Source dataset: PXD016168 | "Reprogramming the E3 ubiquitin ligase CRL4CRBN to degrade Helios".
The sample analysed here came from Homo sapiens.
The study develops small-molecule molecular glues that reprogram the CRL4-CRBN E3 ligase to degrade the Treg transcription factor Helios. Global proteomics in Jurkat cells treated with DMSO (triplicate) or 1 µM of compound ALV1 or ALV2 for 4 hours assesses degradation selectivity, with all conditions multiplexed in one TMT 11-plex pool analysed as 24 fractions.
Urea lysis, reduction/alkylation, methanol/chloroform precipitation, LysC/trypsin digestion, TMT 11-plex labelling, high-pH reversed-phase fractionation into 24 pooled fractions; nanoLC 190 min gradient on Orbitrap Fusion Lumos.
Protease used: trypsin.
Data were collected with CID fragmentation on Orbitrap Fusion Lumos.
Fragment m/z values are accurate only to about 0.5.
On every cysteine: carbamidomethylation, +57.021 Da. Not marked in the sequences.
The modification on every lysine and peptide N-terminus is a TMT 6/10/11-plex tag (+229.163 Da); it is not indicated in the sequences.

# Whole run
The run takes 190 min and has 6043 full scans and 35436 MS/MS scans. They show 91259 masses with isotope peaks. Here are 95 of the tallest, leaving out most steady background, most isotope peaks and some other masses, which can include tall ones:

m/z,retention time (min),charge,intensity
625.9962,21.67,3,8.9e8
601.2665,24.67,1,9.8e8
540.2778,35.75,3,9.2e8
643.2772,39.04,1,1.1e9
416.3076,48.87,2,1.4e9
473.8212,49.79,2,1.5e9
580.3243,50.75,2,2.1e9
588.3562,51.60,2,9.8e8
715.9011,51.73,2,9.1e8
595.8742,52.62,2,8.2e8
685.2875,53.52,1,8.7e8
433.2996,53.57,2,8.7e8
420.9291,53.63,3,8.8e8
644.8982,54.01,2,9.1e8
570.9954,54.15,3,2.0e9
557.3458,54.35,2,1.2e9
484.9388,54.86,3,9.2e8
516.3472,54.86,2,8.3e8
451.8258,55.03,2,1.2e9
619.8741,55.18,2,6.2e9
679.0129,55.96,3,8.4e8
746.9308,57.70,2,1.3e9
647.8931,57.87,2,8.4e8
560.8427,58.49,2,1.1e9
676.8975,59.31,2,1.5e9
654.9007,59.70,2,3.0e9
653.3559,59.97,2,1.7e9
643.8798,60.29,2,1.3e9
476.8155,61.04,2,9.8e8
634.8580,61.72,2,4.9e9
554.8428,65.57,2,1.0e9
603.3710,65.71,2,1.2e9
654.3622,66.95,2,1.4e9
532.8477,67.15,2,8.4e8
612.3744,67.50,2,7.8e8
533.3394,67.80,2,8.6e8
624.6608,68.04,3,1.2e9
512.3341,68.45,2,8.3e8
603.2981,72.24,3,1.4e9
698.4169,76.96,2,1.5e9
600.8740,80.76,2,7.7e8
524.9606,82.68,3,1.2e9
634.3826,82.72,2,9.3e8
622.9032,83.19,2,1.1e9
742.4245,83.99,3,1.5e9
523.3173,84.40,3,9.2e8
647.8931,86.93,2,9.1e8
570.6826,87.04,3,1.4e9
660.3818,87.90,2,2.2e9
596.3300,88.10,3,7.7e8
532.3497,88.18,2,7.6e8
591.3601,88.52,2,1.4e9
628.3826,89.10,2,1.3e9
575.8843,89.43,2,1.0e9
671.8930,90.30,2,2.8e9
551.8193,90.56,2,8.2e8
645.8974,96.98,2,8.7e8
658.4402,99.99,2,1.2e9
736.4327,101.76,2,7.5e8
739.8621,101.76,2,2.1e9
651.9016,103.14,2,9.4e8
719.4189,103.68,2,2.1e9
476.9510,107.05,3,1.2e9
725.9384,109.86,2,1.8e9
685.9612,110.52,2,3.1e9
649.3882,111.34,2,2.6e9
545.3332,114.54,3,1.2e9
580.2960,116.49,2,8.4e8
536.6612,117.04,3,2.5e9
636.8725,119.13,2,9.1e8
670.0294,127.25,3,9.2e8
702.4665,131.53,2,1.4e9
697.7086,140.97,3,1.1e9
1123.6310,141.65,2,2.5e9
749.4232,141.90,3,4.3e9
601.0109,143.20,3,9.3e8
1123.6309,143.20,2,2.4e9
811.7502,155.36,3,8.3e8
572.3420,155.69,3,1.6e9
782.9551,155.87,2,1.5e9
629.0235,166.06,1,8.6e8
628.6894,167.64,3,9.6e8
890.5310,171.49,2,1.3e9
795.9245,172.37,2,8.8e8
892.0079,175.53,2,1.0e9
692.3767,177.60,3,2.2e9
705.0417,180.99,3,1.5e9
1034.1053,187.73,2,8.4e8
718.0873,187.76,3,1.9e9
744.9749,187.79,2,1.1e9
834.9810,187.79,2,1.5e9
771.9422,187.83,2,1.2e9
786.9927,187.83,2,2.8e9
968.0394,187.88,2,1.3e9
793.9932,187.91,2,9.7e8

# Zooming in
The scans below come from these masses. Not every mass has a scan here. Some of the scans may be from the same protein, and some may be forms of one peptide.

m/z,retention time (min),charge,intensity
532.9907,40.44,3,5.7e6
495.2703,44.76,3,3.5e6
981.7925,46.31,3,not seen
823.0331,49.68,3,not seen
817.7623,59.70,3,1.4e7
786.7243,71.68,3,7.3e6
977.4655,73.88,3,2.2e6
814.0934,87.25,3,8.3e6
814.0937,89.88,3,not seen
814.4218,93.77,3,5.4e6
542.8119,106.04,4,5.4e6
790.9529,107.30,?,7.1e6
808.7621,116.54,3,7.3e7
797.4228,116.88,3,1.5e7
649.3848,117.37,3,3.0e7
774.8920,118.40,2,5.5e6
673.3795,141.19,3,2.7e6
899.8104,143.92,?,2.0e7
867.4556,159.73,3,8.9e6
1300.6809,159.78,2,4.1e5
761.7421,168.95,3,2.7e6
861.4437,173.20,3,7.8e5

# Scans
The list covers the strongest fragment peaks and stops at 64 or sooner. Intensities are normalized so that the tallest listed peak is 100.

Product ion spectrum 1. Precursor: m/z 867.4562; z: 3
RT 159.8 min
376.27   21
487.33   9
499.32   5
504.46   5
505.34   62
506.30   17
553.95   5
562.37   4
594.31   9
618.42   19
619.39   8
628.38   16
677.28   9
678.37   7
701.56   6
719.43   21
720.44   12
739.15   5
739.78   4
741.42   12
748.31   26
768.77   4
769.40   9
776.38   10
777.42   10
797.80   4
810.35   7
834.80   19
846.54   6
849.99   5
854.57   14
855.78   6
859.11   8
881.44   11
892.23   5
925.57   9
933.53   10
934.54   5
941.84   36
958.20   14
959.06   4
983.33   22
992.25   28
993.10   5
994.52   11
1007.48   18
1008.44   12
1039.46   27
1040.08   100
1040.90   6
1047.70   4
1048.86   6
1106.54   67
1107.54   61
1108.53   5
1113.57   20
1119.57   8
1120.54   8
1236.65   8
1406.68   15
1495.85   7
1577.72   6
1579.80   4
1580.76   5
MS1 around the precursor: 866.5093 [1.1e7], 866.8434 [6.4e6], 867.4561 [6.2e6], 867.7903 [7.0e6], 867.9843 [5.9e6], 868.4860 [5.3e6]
Assignments: 376.27 y1 | 487.33 y2-H2O | 505.34 y2 | 506.30 y2 M+1 | 618.42 y3 | 619.39 y3 M+1 | 719.43 y4 | 720.44 y4 M+1 | 748.31 y11²⁺ | 834.80 b13²⁺ | 892.23 b14²⁺ | 933.53 y6 | 934.54 y6 M+1 | 941.84 b15²⁺ | 992.25 b16²⁺ | 1007.48 b7 | 1008.44 b7 M+1 | 1039.46 b17-H2O²⁺ | 1106.54 b8
What it could be:
  QNGEEGYVPTSYIDVTLEK 90%
Protein: Formin-binding protein 1-like (FNBP1L, Q5T0N5)

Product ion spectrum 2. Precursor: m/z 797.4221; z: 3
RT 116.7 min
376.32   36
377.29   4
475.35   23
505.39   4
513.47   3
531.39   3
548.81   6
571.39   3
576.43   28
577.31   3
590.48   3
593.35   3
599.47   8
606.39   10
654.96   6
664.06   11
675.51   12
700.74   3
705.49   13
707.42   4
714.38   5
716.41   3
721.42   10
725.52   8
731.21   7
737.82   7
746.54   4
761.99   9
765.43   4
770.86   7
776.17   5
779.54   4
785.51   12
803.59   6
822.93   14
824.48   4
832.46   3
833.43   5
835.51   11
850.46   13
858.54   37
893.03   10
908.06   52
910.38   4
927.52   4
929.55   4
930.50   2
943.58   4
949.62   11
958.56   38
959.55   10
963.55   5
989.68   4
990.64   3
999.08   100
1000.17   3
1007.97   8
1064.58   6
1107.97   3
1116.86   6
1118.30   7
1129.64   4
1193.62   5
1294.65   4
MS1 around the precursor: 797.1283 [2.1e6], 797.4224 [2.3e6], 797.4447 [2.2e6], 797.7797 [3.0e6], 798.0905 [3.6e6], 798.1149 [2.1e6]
Assignments: 376.32 y1 | 377.29 y1 M+1 | 505.39 y2 | 513.47 b3 | 548.81 b8²⁺ | 599.47 b9²⁺ | 606.39 y3 | 664.06 b10²⁺ | 705.49 b11-H2O²⁺ | 714.38 b11²⁺ | 716.41 y10²⁺ | 721.42 y4 | 725.52 b5 | 761.99 b12-H2O²⁺ | 770.86 b12²⁺ | 832.46 y5-H2O | 835.51 b13²⁺ | 850.46 y5 | 893.03 b14²⁺ | 943.58 b15²⁺ | 963.55 y6 | 999.08 b16-H2O²⁺ | 1007.97 b16²⁺ | 1064.58 y7 | 1193.62 y8 | 1294.65 y9
What it could be:
  GLLPDSFHTETLEDTEK 99%
Protein: Isoform 3 of Ligand-dependent corepressor (LCOR, Q96JN0-3)

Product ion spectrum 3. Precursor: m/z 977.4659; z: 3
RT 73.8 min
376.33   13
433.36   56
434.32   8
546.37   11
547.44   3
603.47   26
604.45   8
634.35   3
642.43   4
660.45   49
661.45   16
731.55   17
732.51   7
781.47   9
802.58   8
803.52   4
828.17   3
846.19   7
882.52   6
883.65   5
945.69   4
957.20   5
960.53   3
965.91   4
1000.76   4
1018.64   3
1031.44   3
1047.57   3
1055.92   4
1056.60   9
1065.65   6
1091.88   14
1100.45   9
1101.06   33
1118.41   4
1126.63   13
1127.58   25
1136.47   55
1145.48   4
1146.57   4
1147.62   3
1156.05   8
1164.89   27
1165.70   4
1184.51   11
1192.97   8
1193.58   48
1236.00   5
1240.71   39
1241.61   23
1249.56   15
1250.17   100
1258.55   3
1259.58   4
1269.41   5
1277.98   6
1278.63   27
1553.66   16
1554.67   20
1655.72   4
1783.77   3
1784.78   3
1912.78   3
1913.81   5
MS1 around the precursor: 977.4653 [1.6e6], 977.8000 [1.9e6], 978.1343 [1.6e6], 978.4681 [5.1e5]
Assignments: 376.33 y1 | 433.36 y2 | 434.32 y2 M+1 | 546.37 y3 | 547.44 y3 M+1 | 603.47 y4 | 604.45 y4 M+1 | 634.35 b4 | 642.43 y5-H2O | 660.45 y5 | 661.45 y5 M+1 | 731.55 y6 | 732.51 y6 M+1 | 781.47 b5 | 802.58 y7 | 803.52 y7 M+1 | 828.17 b13²⁺ | 846.19 y15²⁺ | 882.52 b6 | 957.20 b15²⁺ | 1018.64 y9 | 1055.92 b17-H2O²⁺ | 1091.88 b18-H2O²⁺ or b18-NH3²⁺ | 1100.45 b18²⁺ | 1126.63 b8 | 1136.47 b19²⁺ | 1164.89 b20²⁺ | 1192.97 b21²⁺ | 1240.71 b22-H2O²⁺ or b9 | 1249.56 b22²⁺ | 1553.66 b12 | 1783.77 b14 | 1784.78 b14 M+1 | 1912.78 b15
What it could be:
  ESSTFTDENPSETEESEAAGGIGK 99%
Protein: Isoform 3 of Ligand-dependent corepressor (LCOR, Q96JN0-3)

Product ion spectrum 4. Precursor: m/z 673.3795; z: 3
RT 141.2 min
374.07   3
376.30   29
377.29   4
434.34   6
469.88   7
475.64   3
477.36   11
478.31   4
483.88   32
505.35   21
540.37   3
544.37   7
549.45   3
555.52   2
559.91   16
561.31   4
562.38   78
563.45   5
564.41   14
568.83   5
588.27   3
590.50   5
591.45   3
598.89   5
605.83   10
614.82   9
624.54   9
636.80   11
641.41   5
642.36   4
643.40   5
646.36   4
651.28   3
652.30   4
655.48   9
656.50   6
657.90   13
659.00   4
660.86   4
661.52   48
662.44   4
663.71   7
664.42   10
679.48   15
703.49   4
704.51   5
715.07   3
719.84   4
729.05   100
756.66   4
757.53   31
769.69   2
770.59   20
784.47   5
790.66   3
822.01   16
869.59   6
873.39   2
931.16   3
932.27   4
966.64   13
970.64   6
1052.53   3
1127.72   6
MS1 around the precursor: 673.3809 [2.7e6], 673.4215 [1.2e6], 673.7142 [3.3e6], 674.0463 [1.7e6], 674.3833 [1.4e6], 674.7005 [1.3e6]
Assignments: 376.30 y1 | 377.29 y1 M+1 | 505.35 y2 | 544.37 y3-H2O | 562.38 y3 | 563.45 y3 M+1 | 564.41 b8²⁺ | 605.83 b9-H2O²⁺ | 614.82 b9²⁺ | 624.54 y9²⁺ | 643.40 y4-H2O | 661.52 y4 | 662.44 y4 M+1 | 679.48 b10²⁺ | 729.05 b11²⁺ | 757.53 b12²⁺ | 822.01 b13²⁺ | 1127.72 b8
What it could be:
  IVLTN[Deamidated]PVCTEVGEK 25%
Protein: Eukaryotic translation initiation factor 2 subunit 3B (EIF2S3B, Q2VIR3) (or a close relative), if the peptide is right

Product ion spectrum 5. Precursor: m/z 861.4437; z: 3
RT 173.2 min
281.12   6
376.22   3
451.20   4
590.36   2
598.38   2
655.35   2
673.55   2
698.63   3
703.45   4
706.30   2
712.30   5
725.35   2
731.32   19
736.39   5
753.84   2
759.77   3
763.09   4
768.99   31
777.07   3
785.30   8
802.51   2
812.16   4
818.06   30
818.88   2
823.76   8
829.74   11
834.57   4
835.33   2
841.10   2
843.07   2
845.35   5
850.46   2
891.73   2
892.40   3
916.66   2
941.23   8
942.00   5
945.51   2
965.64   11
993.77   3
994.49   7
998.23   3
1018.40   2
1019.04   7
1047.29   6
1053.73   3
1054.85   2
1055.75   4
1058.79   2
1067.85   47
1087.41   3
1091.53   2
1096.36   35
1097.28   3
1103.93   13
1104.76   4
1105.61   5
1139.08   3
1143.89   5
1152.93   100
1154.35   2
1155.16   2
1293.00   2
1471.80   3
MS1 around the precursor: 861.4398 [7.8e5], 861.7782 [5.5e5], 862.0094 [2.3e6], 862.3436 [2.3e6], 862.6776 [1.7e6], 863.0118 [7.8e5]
Assignments: none made
What it could be: no confident match

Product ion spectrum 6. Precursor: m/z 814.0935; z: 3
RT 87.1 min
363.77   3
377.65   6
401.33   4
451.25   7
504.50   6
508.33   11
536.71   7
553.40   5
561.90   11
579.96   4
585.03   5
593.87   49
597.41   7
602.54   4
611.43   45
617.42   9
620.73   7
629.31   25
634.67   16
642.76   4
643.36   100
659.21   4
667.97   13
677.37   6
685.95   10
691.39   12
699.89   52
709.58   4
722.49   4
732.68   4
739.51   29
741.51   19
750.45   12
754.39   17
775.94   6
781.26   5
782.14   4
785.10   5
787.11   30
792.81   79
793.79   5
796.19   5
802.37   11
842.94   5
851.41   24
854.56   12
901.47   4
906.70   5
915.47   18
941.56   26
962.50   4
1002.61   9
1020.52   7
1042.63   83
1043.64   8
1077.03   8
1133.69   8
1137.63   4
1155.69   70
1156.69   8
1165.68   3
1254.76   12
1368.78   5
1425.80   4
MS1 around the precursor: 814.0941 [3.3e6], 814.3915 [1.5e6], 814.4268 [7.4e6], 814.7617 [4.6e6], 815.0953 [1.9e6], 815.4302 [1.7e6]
Assignments: 377.65 b4²⁺ | 401.33 y3 | 451.25 b5²⁺ | 508.33 b6²⁺ | 536.71 b7²⁺ | 593.87 b8²⁺ | 611.43 y5 | 617.42 b3 | 643.36 b9²⁺ | 699.89 b10²⁺ | 722.49 y6-NH3 | 739.51 y6 | 741.51 b11-H2O²⁺ | 750.45 b11²⁺ | 754.39 b4 | 851.41 b13²⁺ | 854.56 y7 | 901.47 b5 | 915.47 b14²⁺ | 941.56 y8 | 1020.52 b16²⁺ | 1042.63 y9 | 1043.64 y9 M+1 | 1077.03 b17²⁺ | 1133.69 b18²⁺ | 1137.63 y10-H2O | 1155.69 y10 | 1156.69 y10 M+1 | 1254.76 y11 | 1368.78 y12 | 1425.80 y13
What it could be:
  CNLHM[Oxidation]NGNVITSDQPILLR 99%
Protein: Polymerase delta-interacting protein 3 (POLDIP3, Q9BY77)

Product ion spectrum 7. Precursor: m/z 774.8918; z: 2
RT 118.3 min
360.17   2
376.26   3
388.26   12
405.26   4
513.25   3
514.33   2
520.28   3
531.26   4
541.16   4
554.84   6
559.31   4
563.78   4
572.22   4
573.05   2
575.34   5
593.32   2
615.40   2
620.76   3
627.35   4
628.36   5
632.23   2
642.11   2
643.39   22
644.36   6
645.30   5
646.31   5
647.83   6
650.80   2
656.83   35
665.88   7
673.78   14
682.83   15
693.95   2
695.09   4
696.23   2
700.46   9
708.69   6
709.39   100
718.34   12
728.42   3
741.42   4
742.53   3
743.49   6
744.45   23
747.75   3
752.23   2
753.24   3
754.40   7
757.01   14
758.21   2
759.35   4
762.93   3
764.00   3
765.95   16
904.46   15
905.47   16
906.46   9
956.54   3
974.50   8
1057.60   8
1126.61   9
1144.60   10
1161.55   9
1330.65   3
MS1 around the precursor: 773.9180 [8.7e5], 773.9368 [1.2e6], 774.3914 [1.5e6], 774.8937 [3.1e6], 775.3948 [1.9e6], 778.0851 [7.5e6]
Assignments: 360.17 a2 | 388.26 b2 | 405.26 y3 | 575.34 y5-H2O | 593.32 y5 | 615.40 a5 | 643.39 b5 | 644.36 b5 M+1 | 744.45 a6 | 754.40 b6-H2O | 759.35 y7-H2O | 765.95 p-H2O²⁺ | 906.46 y8 | 956.54 b8 | 1057.60 b9 | 1126.61 b10-H2O | 1144.60 b10 | 1161.55 y11 | 1330.65 b11
What it could be:
  GTPSAEPSTSWSL 99%
Protein: AT-rich interactive domain-containing protein 3B (ARID3B, Q8IVW6)

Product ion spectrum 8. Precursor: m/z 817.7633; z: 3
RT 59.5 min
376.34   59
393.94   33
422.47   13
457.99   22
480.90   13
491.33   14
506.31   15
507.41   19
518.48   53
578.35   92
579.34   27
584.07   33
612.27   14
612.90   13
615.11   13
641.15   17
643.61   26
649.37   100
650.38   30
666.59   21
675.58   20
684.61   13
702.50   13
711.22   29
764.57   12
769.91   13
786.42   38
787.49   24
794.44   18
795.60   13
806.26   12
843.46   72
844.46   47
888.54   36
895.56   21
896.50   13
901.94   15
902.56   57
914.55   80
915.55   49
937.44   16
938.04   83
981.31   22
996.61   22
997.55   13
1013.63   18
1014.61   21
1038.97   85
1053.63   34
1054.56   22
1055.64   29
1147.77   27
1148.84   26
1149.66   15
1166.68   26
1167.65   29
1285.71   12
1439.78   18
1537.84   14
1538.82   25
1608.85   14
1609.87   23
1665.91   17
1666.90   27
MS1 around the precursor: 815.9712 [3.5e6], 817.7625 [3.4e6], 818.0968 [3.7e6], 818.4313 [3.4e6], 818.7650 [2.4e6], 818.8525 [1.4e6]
Assignments: 376.34 y1 | 393.94 y5²⁺ | 422.47 y6²⁺ | 457.99 y7²⁺ | 491.33 y2 | 506.31 b2 | 507.41 y8²⁺ | 578.35 y3 | 579.34 y3 M+1 | 615.11 y11²⁺ | 641.15 b10²⁺ | 649.37 y4 | 650.38 y4 M+1 | 675.58 b11-H2O²⁺ | 684.61 b11²⁺ | 786.42 y5 | 787.49 y5 M+1 | 794.44 b4 | 843.46 y6 | 844.46 y6 M+1 | 895.56 b5 | 901.94 b16²⁺ | 914.55 y7 | 915.55 y7 M+1 | 937.44 b17²⁺ | 981.31 b18²⁺ | 996.61 b6 | 997.55 b6 M+1 | 1013.63 y8 | 1038.97 b19²⁺ | 1053.63 b7 | 1054.56 b7 M+1 | 1166.68 b8 | 1285.71 y12 | 1537.84 b13 | 1538.82 y15-H2O | 1608.85 b14 | 1665.91 b15
What it could be:
  LYCQTTGLGGSAVAGHASDK 99%
Protein: Cytochrome c oxidase assembly protein COX11, mitochondrial (COX11, Q9Y6N1)

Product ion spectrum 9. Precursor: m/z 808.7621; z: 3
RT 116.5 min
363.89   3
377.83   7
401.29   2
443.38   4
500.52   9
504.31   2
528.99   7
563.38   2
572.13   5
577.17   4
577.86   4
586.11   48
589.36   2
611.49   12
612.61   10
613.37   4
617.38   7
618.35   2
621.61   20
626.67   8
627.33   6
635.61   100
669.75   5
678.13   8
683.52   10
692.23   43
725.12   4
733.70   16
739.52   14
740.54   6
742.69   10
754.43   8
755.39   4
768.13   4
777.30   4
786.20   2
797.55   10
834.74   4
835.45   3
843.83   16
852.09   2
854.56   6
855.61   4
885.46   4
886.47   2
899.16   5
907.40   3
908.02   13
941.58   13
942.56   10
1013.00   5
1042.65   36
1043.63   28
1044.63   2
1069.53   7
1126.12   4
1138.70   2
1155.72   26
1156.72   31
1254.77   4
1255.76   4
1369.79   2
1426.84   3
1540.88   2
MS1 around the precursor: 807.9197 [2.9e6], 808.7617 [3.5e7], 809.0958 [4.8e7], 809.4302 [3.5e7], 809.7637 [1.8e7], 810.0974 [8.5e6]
Against scan 6, the neutral mass is about 15.99 Da lighter. Recurring here: scan 6's y3, y5, y6, y7, y8, y9, y10 and y11. Moved by the same mass, divided by the ion's charge: that scan's b5 to 885.46, b5²⁺ to 443.38, b6²⁺ to 500.52, b7²⁺ to 528.99, b8²⁺ to 586.11.
Assignments: 377.83 b4²⁺ | 401.29 y3 | 443.38 b5²⁺ | 500.52 b6²⁺ | 504.31 b2 | 528.99 b7²⁺ | 586.11 b8²⁺ | 589.36 a3 | 611.49 y5 | 617.38 b3 | 618.35 b3 M+1 | 626.67 b9-H2O²⁺ or b9-NH3²⁺ | 635.61 b9²⁺ | 692.23 b10²⁺ | 733.70 b11-H2O²⁺ | 739.52 y6 | 740.54 y6 M+1 | 742.69 b11²⁺ | 754.43 b4 | 755.39 b4 M+1 | 843.83 b13²⁺ | 854.56 y7 | 855.61 y7 M+1 | 885.46 b5 | 886.47 b5 M+1 | 907.40 b14²⁺ | 941.58 y8 | 942.56 y8 M+1 | 1042.65 y9 | 1043.63 y9 M+1 | 1138.70 y10-NH3 | 1155.72 y10 | 1254.77 y11
What it could be:
  CNLHMNGNVITSDQPILLR 99%
Protein: Polymerase delta-interacting protein 3 (POLDIP3, Q9BY77)

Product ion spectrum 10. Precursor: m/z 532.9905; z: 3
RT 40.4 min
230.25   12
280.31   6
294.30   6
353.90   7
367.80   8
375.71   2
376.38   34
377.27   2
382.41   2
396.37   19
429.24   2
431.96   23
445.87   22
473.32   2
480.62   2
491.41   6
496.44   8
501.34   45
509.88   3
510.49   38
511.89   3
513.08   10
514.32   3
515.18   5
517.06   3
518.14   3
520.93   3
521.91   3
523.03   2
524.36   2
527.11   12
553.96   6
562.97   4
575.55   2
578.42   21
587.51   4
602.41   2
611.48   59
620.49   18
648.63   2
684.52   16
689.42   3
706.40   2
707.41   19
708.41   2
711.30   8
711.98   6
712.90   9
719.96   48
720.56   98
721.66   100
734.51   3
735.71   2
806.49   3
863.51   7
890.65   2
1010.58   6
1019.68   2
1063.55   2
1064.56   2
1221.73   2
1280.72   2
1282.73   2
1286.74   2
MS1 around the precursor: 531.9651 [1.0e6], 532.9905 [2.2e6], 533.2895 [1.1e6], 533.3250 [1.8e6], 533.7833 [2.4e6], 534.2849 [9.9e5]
Assignments: 294.30 b1²⁺ | 367.80 b2²⁺ | 376.38 y1 | 377.27 y1 M+1 | 396.37 b3²⁺ | 445.87 b4²⁺ | 491.41 y2 | 501.34 b5-H2O²⁺ | 510.49 b5²⁺ | 527.11 p-H2O³⁺ | 553.96 b6²⁺ | 578.42 y3 | 587.51 b1 | 602.41 b7-H2O²⁺ | 611.48 b7²⁺ | 689.42 y4-H2O | 707.41 y4 | 708.41 y4 M+1 | 734.51 b2 | 806.49 y5 | 863.51 y6 | 890.65 b4 | 1010.58 y7 | 1019.68 b5 | 1221.73 b7
What it could be:
  KFGVESDK 99%
Protein: Pericentriolar material 1 protein (PCM1, Q15154)

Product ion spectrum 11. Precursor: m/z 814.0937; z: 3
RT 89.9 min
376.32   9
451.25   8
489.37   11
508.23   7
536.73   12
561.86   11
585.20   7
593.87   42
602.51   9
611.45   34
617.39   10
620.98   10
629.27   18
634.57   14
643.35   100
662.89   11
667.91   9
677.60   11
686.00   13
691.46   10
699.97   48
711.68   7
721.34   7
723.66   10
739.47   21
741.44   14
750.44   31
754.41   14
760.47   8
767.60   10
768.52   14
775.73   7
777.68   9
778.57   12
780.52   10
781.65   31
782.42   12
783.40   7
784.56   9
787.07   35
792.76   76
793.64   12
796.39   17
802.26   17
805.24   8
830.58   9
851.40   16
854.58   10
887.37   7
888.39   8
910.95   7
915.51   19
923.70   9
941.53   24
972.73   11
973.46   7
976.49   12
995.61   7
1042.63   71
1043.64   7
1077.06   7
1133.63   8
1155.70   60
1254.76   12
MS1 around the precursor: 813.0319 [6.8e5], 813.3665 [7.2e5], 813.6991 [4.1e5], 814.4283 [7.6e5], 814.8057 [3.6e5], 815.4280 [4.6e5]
Same precursor as scan 6, but 3 min later. Recurring here: scan 6's b18²⁺, y5, y6, y7, y8, y9, y10 and y11.
Assignments: 451.25 b5²⁺ | 508.23 b6²⁺ | 536.73 b7²⁺ | 593.87 b8²⁺ | 611.45 y5 | 617.39 b3 | 634.57 b9-H2O²⁺ | 643.35 b9²⁺ | 699.97 b10²⁺ | 739.47 y6 | 741.44 b11-H2O²⁺ | 750.44 b11²⁺ | 754.41 b4 | 851.40 b13²⁺ | 854.58 y7 | 915.51 b14²⁺ | 941.53 y8 | 1042.63 y9 | 1043.64 y9 M+1 | 1077.06 b17²⁺ | 1133.63 b18²⁺ | 1155.70 y10 | 1254.76 y11
What it could be:
  CNLHM[Oxidation]NGNVITSDQPILLR 99%
Protein: Polymerase delta-interacting protein 3 (POLDIP3, Q9BY77)

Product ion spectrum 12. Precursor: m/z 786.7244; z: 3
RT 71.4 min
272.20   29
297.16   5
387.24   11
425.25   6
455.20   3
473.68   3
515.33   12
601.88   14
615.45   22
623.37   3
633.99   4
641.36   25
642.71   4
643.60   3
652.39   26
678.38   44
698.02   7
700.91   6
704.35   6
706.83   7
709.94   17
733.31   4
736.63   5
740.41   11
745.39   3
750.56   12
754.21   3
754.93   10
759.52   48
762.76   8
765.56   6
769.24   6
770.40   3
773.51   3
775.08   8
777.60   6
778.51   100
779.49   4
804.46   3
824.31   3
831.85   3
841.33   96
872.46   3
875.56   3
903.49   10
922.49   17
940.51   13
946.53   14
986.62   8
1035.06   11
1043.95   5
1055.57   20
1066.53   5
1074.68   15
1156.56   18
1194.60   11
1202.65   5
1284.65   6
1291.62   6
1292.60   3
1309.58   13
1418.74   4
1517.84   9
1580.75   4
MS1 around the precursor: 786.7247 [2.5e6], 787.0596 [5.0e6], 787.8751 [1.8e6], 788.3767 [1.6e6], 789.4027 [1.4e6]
Assignments: 272.20 y2 | 387.24 y3 | 515.33 y4 | 601.88 b9²⁺ | 615.45 b4 | 633.99 y10-H2O²⁺ | 642.71 y10²⁺ | 652.39 b10²⁺ | 678.38 y5 | 698.02 y11-H2O²⁺ | 700.91 b11-H2O²⁺ | 706.83 y11²⁺ | 709.94 b11²⁺ | 750.56 b12-H2O²⁺ or a5 | 759.52 b12²⁺ | 778.51 b5 | 779.49 b5 M+1 | 841.33 y6 or b13²⁺ | 872.46 y14²⁺ | 875.56 b6 | 922.49 b14²⁺ or y7-H2O | 940.51 y7 | 946.53 b7 | 986.62 b15²⁺ | 1035.06 b16-H2O²⁺ | 1055.57 y8 | 1074.68 b8 | 1156.56 y9 | 1202.65 b9 | 1284.65 y10 | 1418.74 b11 | 1517.84 b12 | 1580.75 y13
What it could be:
  GSQLYPAQQTDVYYQDPR 99%
Protein: Roquin-1 (RC3H1, Q5TC82)

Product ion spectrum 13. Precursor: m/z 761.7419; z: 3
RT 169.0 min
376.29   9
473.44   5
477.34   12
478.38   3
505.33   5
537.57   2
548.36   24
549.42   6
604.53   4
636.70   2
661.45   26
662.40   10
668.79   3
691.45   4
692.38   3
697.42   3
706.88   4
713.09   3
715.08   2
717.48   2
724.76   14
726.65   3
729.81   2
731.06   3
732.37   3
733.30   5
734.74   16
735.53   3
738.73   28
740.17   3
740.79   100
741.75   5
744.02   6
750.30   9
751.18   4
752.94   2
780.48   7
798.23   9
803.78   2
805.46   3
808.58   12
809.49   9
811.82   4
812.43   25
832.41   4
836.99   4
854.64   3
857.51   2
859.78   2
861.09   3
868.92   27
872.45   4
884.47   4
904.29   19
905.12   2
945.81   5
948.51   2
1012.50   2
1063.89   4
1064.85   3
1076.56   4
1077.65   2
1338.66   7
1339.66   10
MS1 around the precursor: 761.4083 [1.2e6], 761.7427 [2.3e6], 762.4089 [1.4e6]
Assignments: 376.29 y1 | 477.34 y2 | 478.38 y2 M+1 | 548.36 y3 | 549.42 y3 M+1 | 604.53 y8²⁺ | 661.45 y4 | 662.40 y4 M+1 | 668.79 y9²⁺ | 732.37 b4 | 738.73 b10²⁺ | 808.58 y5 | 868.92 b12²⁺ | 904.29 b13²⁺ | 1076.56 b7 | 1077.65 b7 M+1 | 1338.66 b9
What it could be:
  LM[Oxidation]LESQEFDHFLATK 99%
Protein: 2-oxoadipate dehydrogenase complex component E1 (DHTKD1, Q96HY7)

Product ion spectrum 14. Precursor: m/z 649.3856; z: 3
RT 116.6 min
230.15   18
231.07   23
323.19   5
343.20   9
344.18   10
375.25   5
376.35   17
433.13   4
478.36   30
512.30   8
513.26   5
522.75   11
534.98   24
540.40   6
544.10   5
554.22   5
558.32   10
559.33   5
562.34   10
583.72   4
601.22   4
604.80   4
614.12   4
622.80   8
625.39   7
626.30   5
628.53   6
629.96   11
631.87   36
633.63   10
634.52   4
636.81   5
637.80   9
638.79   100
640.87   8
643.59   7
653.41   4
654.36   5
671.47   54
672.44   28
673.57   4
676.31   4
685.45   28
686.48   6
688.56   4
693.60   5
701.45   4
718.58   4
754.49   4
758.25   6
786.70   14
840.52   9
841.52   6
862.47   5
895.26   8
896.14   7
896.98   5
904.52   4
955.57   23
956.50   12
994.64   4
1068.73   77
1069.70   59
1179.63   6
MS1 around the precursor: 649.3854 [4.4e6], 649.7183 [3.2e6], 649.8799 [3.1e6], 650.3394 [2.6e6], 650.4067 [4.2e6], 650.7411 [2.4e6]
Assignments: 343.20 b1 | 375.25 y3 | 512.30 y4 | 540.40 b3-H2O | 558.32 b3 | 559.33 b3 M+1 | 625.39 y5 | 638.79 y11²⁺ | 653.41 b4-H2O | 654.36 b4-NH3 | 671.47 b4 | 672.44 b4 M+1 | 786.70 b12²⁺ | 840.52 y7 | 841.52 y7 M+1
What it could be:
  IQSIPPQLSQLHSLR 99%
Protein: Leucine-rich repeat-containing protein 58 (LRRC58, Q96CX6)

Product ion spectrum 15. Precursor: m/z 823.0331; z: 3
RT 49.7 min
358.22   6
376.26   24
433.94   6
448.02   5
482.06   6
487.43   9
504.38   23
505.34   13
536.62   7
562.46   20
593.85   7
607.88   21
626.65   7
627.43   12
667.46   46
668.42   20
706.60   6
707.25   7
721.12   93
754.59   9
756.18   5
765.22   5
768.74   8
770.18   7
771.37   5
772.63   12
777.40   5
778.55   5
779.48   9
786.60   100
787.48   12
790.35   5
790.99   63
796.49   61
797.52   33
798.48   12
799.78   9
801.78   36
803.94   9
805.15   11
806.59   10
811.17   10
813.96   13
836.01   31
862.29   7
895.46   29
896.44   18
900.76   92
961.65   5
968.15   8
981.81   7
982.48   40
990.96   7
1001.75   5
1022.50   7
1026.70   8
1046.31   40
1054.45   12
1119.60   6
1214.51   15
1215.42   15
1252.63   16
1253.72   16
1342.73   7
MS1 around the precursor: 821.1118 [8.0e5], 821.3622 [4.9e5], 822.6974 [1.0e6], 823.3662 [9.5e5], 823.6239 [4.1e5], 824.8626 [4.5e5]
Assignments: 358.22 y1-H2O | 376.26 y1 | 487.43 y2-NH3 | 504.38 y2 | 607.88 b7²⁺ | 667.46 y3 | 668.42 y3 M+1 | 721.12 b9²⁺ | 777.40 b10-H2O²⁺ | 779.48 y4-NH3 | 786.60 b10²⁺ | 796.49 y4 | 797.52 y4 M+1 | 836.01 b11²⁺ | 895.46 y5 | 896.44 y5 M+1 | 900.76 b12²⁺ | 1026.70 y6 | 1046.31 b14²⁺ | 1054.45 b6 | 1214.51 b7 | 1252.63 y8
What it could be:
  GHM[Oxidation]CYCCPEMVEYQK at M+1 99%
Protein: Pogo transposable element with ZNF domain (POGZ, Q7Z3K3)

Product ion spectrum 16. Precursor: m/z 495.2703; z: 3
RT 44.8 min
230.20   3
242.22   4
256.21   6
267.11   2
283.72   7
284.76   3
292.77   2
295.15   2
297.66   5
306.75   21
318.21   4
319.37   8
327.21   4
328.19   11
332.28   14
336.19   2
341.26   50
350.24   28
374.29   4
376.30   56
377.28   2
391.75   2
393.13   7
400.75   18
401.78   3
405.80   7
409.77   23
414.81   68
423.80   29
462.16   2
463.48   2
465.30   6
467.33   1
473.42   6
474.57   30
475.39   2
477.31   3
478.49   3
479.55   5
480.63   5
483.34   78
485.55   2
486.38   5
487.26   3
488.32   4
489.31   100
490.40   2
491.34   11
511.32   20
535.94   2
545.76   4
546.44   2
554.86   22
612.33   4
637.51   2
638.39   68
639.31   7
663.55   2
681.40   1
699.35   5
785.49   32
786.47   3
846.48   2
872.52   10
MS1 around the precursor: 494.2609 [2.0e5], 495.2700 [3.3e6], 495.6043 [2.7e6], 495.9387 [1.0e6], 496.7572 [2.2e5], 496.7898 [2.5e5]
Assignments: 256.21 b3²⁺ | 306.75 b4²⁺ | 341.26 b5-H2O²⁺ | 350.24 b5²⁺ | 374.29 b2 | 376.30 y1 | 377.28 y1 M+1 | 414.81 b6-H2O²⁺ | 423.80 b6²⁺ | 473.42 y2-H2O | 483.34 a3 | 489.31 p-H2O³⁺ | 491.34 y2 | 511.32 b3 | 554.86 b8²⁺ | 612.33 b4 | 638.39 y3 | 639.31 y3 M+1 | 699.35 b5 | 785.49 y4 | 786.47 y4 M+1 | 846.48 b6 | 872.52 y5
What it could be:
  SGHTSFFDK 99%
Protein: Nuclear distribution protein nudE-like 1 (NDEL1, Q9GZM8)

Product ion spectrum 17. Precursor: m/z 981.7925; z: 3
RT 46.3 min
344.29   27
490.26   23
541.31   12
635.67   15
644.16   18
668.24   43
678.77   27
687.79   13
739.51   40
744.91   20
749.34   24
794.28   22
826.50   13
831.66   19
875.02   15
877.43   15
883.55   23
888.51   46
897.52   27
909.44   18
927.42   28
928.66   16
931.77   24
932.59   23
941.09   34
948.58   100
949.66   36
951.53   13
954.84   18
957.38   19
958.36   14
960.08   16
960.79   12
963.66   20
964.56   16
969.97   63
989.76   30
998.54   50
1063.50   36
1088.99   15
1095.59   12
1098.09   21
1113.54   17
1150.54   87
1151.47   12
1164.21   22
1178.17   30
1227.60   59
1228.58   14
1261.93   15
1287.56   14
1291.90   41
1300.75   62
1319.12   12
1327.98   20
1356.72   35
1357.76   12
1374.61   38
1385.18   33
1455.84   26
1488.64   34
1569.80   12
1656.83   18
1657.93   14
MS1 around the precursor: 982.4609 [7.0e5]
Assignments: 344.29 b1 | 490.26 y4 | 541.31 a3 | 687.79 y12²⁺ | 739.51 b5 | 744.91 y13²⁺ | 749.34 y6 | 794.28 y14²⁺ | 826.50 b6 | 877.43 y7 | 888.51 b14-H2O²⁺ | 897.52 b14²⁺ | 909.44 b7-H2O | 927.42 b7 | 941.09 b15²⁺ | 948.58 y8 | 949.66 y8 M+1 | 998.54 b16²⁺ | 1063.50 y9 | 1095.59 b8-H2O | 1098.09 b18²⁺ | 1113.54 b8 | 1150.54 y10 | 1151.47 y10 M+1 | 1178.17 b19²⁺ | 1227.60 b20²⁺ or b9 | 1287.56 y11 | 1300.75 y23²⁺ | 1319.12 b22-H2O²⁺ | 1356.72 b10 | 1357.76 b10 M+1 | 1374.61 y12 | 1385.18 b23²⁺ | 1455.84 b11 | 1488.64 y13 | 1569.80 b12 | 1656.83 b13 | 1657.93 b13 M+1
What it could be:
  NPQVASTWNEVNSHSN[Deamidated]AQCVSNNR 99%
Protein: Pericentriolar material 1 protein (PCM1, Q15154)

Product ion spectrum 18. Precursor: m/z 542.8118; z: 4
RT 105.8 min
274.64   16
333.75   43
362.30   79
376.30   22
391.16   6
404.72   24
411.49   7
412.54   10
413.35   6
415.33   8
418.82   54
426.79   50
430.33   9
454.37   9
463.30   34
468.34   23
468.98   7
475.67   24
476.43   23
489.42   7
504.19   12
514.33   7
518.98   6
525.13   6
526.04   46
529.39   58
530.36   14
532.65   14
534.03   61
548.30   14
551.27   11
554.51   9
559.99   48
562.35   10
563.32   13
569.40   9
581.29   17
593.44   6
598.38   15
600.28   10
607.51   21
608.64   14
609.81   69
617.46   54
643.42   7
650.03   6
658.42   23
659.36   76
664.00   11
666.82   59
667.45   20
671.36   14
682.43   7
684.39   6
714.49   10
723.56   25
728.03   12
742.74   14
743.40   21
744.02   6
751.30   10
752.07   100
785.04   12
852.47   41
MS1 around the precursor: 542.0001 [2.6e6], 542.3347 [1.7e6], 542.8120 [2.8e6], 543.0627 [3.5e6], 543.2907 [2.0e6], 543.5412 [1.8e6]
Assignments: 333.75 b4²⁺ | 362.30 b5²⁺ | 376.30 y1 | 418.82 b6²⁺ | 430.33 b2 | 463.30 y2 | 468.34 b7²⁺ | 526.04 b8²⁺ | 529.39 b3 | 530.36 b3 M+1 | 559.99 y7²⁺ | 598.38 b9-H2O²⁺ or b14³⁺ | 600.28 y3 | 607.51 b9²⁺ | 617.46 y8²⁺ | 664.00 b10²⁺ | 666.82 y9²⁺ | 714.49 y4 | 723.56 y10²⁺ or b5 | 728.03 b11²⁺ | 752.07 y11²⁺ | 785.04 b12²⁺
What it could be:
  TVVHGLVDYIQNHSK 99%
Protein: Roquin-1 (RC3H1, Q5TC82)

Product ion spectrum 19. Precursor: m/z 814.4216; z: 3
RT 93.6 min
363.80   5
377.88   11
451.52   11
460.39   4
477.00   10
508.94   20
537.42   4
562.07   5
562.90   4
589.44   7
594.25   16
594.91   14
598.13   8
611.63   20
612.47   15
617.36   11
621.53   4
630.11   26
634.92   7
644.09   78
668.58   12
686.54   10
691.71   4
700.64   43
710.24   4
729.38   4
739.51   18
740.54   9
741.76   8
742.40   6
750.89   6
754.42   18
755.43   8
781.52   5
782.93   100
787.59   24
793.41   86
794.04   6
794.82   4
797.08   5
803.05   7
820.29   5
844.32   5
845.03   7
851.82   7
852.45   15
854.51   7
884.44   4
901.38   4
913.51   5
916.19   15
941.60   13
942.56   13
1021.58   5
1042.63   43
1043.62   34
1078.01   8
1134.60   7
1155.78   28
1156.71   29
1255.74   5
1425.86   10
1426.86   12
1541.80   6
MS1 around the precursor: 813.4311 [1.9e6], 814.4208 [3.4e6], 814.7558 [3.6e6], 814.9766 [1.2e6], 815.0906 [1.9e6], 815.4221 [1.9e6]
Relative to scan 11, the neutral mass is about 0.98 Da heavier. Recurring here: that scan's b8²⁺, b11²⁺, y5, y6, y7, y8, y9 and y10.
Assignments: 377.88 b4²⁺ | 451.52 b5²⁺ | 508.94 b6²⁺ | 537.42 b7²⁺ | 589.44 a3 | 594.25 b8²⁺ | 611.63 y5 | 617.36 b3 | 634.92 b9-H2O²⁺ | 644.09 b9²⁺ | 700.64 b10²⁺ | 739.51 y6 | 740.54 y6 M+1 | 750.89 b11²⁺ | 754.42 b4 | 755.43 b4 M+1 | 854.51 y7 | 884.44 b5-NH3 | 901.38 b5 | 916.19 b14²⁺ | 941.60 y8 | 1042.63 y9 | 1043.62 y9 M+1 | 1155.78 y10 | 1425.86 y13
What it could be:
  CNLHM[Oxidation]N[Deamidated]GNVITSDQPILLR 95%
Protein: Polymerase delta-interacting protein 3 (POLDIP3, Q9BY77)

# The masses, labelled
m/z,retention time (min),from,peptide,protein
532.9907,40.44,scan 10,KFGVESDK,PCM1
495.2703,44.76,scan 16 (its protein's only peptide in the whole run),SGHTSFFDK,NDEL1 (rests on one peptide)
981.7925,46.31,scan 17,NPQVASTWNEVNSHSN[Deamidated]AQCVSNNR,PCM1
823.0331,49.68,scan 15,GHM[Oxidation]CYCCPEMVEYQK at M+1,POGZ
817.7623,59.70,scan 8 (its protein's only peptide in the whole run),LYCQTTGLGGSAVAGHASDK,COX11 (rests on one peptide)
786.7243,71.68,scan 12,GSQLYPAQQTDVYYQDPR,RC3H1
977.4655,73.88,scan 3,ESSTFTDENPSETEESEAAGGIGK,LCOR
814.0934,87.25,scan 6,CNLHM[Oxidation]NGNVITSDQPILLR,POLDIP3
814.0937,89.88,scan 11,CNLHM[Oxidation]NGNVITSDQPILLR,POLDIP3
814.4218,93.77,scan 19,CNLHM[Oxidation]N[Deamidated]GNVITSDQPILLR,POLDIP3
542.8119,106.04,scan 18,TVVHGLVDYIQNHSK,RC3H1
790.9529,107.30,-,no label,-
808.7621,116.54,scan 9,CNLHMNGNVITSDQPILLR,POLDIP3
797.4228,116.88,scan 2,GLLPDSFHTETLEDTEK,LCOR
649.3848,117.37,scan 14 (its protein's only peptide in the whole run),IQSIPPQLSQLHSLR,LRRC58 (rests on one peptide)
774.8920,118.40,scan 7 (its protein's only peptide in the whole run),GTPSAEPSTSWSL,ARID3B (rests on one peptide)
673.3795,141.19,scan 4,IVLTN[Deamidated]PVCTEVGEK (only a guess),"EIF2S3B (or a close relative), if the peptide is right"
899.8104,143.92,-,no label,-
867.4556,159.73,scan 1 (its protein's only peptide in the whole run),QNGEEGYVPTSYIDVTLEK,FNBP1L (rests on one peptide)
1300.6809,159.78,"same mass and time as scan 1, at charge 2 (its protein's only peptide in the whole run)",QNGEEGYVPTSYIDVTLEK,FNBP1L (rests on one peptide)
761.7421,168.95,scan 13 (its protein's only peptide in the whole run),LM[Oxidation]LESQEFDHFLATK,DHTKD1 (rests on one peptide)
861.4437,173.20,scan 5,no label,-

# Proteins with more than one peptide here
- Scans 2 and 3: 2 peptides of Isoform 3 of Ligand-dependent corepressor (LCOR, Q96JN0-3). These scans cover residues 749-772 and 869-885 of its 1557 residues.
- Scans 10 and 17: 2 peptides of Pericentriolar material 1 protein (PCM1, Q15154). These scans cover residues 51-58 and 550-573 of its 2024 residues.
- Scans 12 and 18: 2 peptides of Roquin-1 (RC3H1, Q5TC82). These scans cover residues 386-400 and 580-597 of its 1133 residues.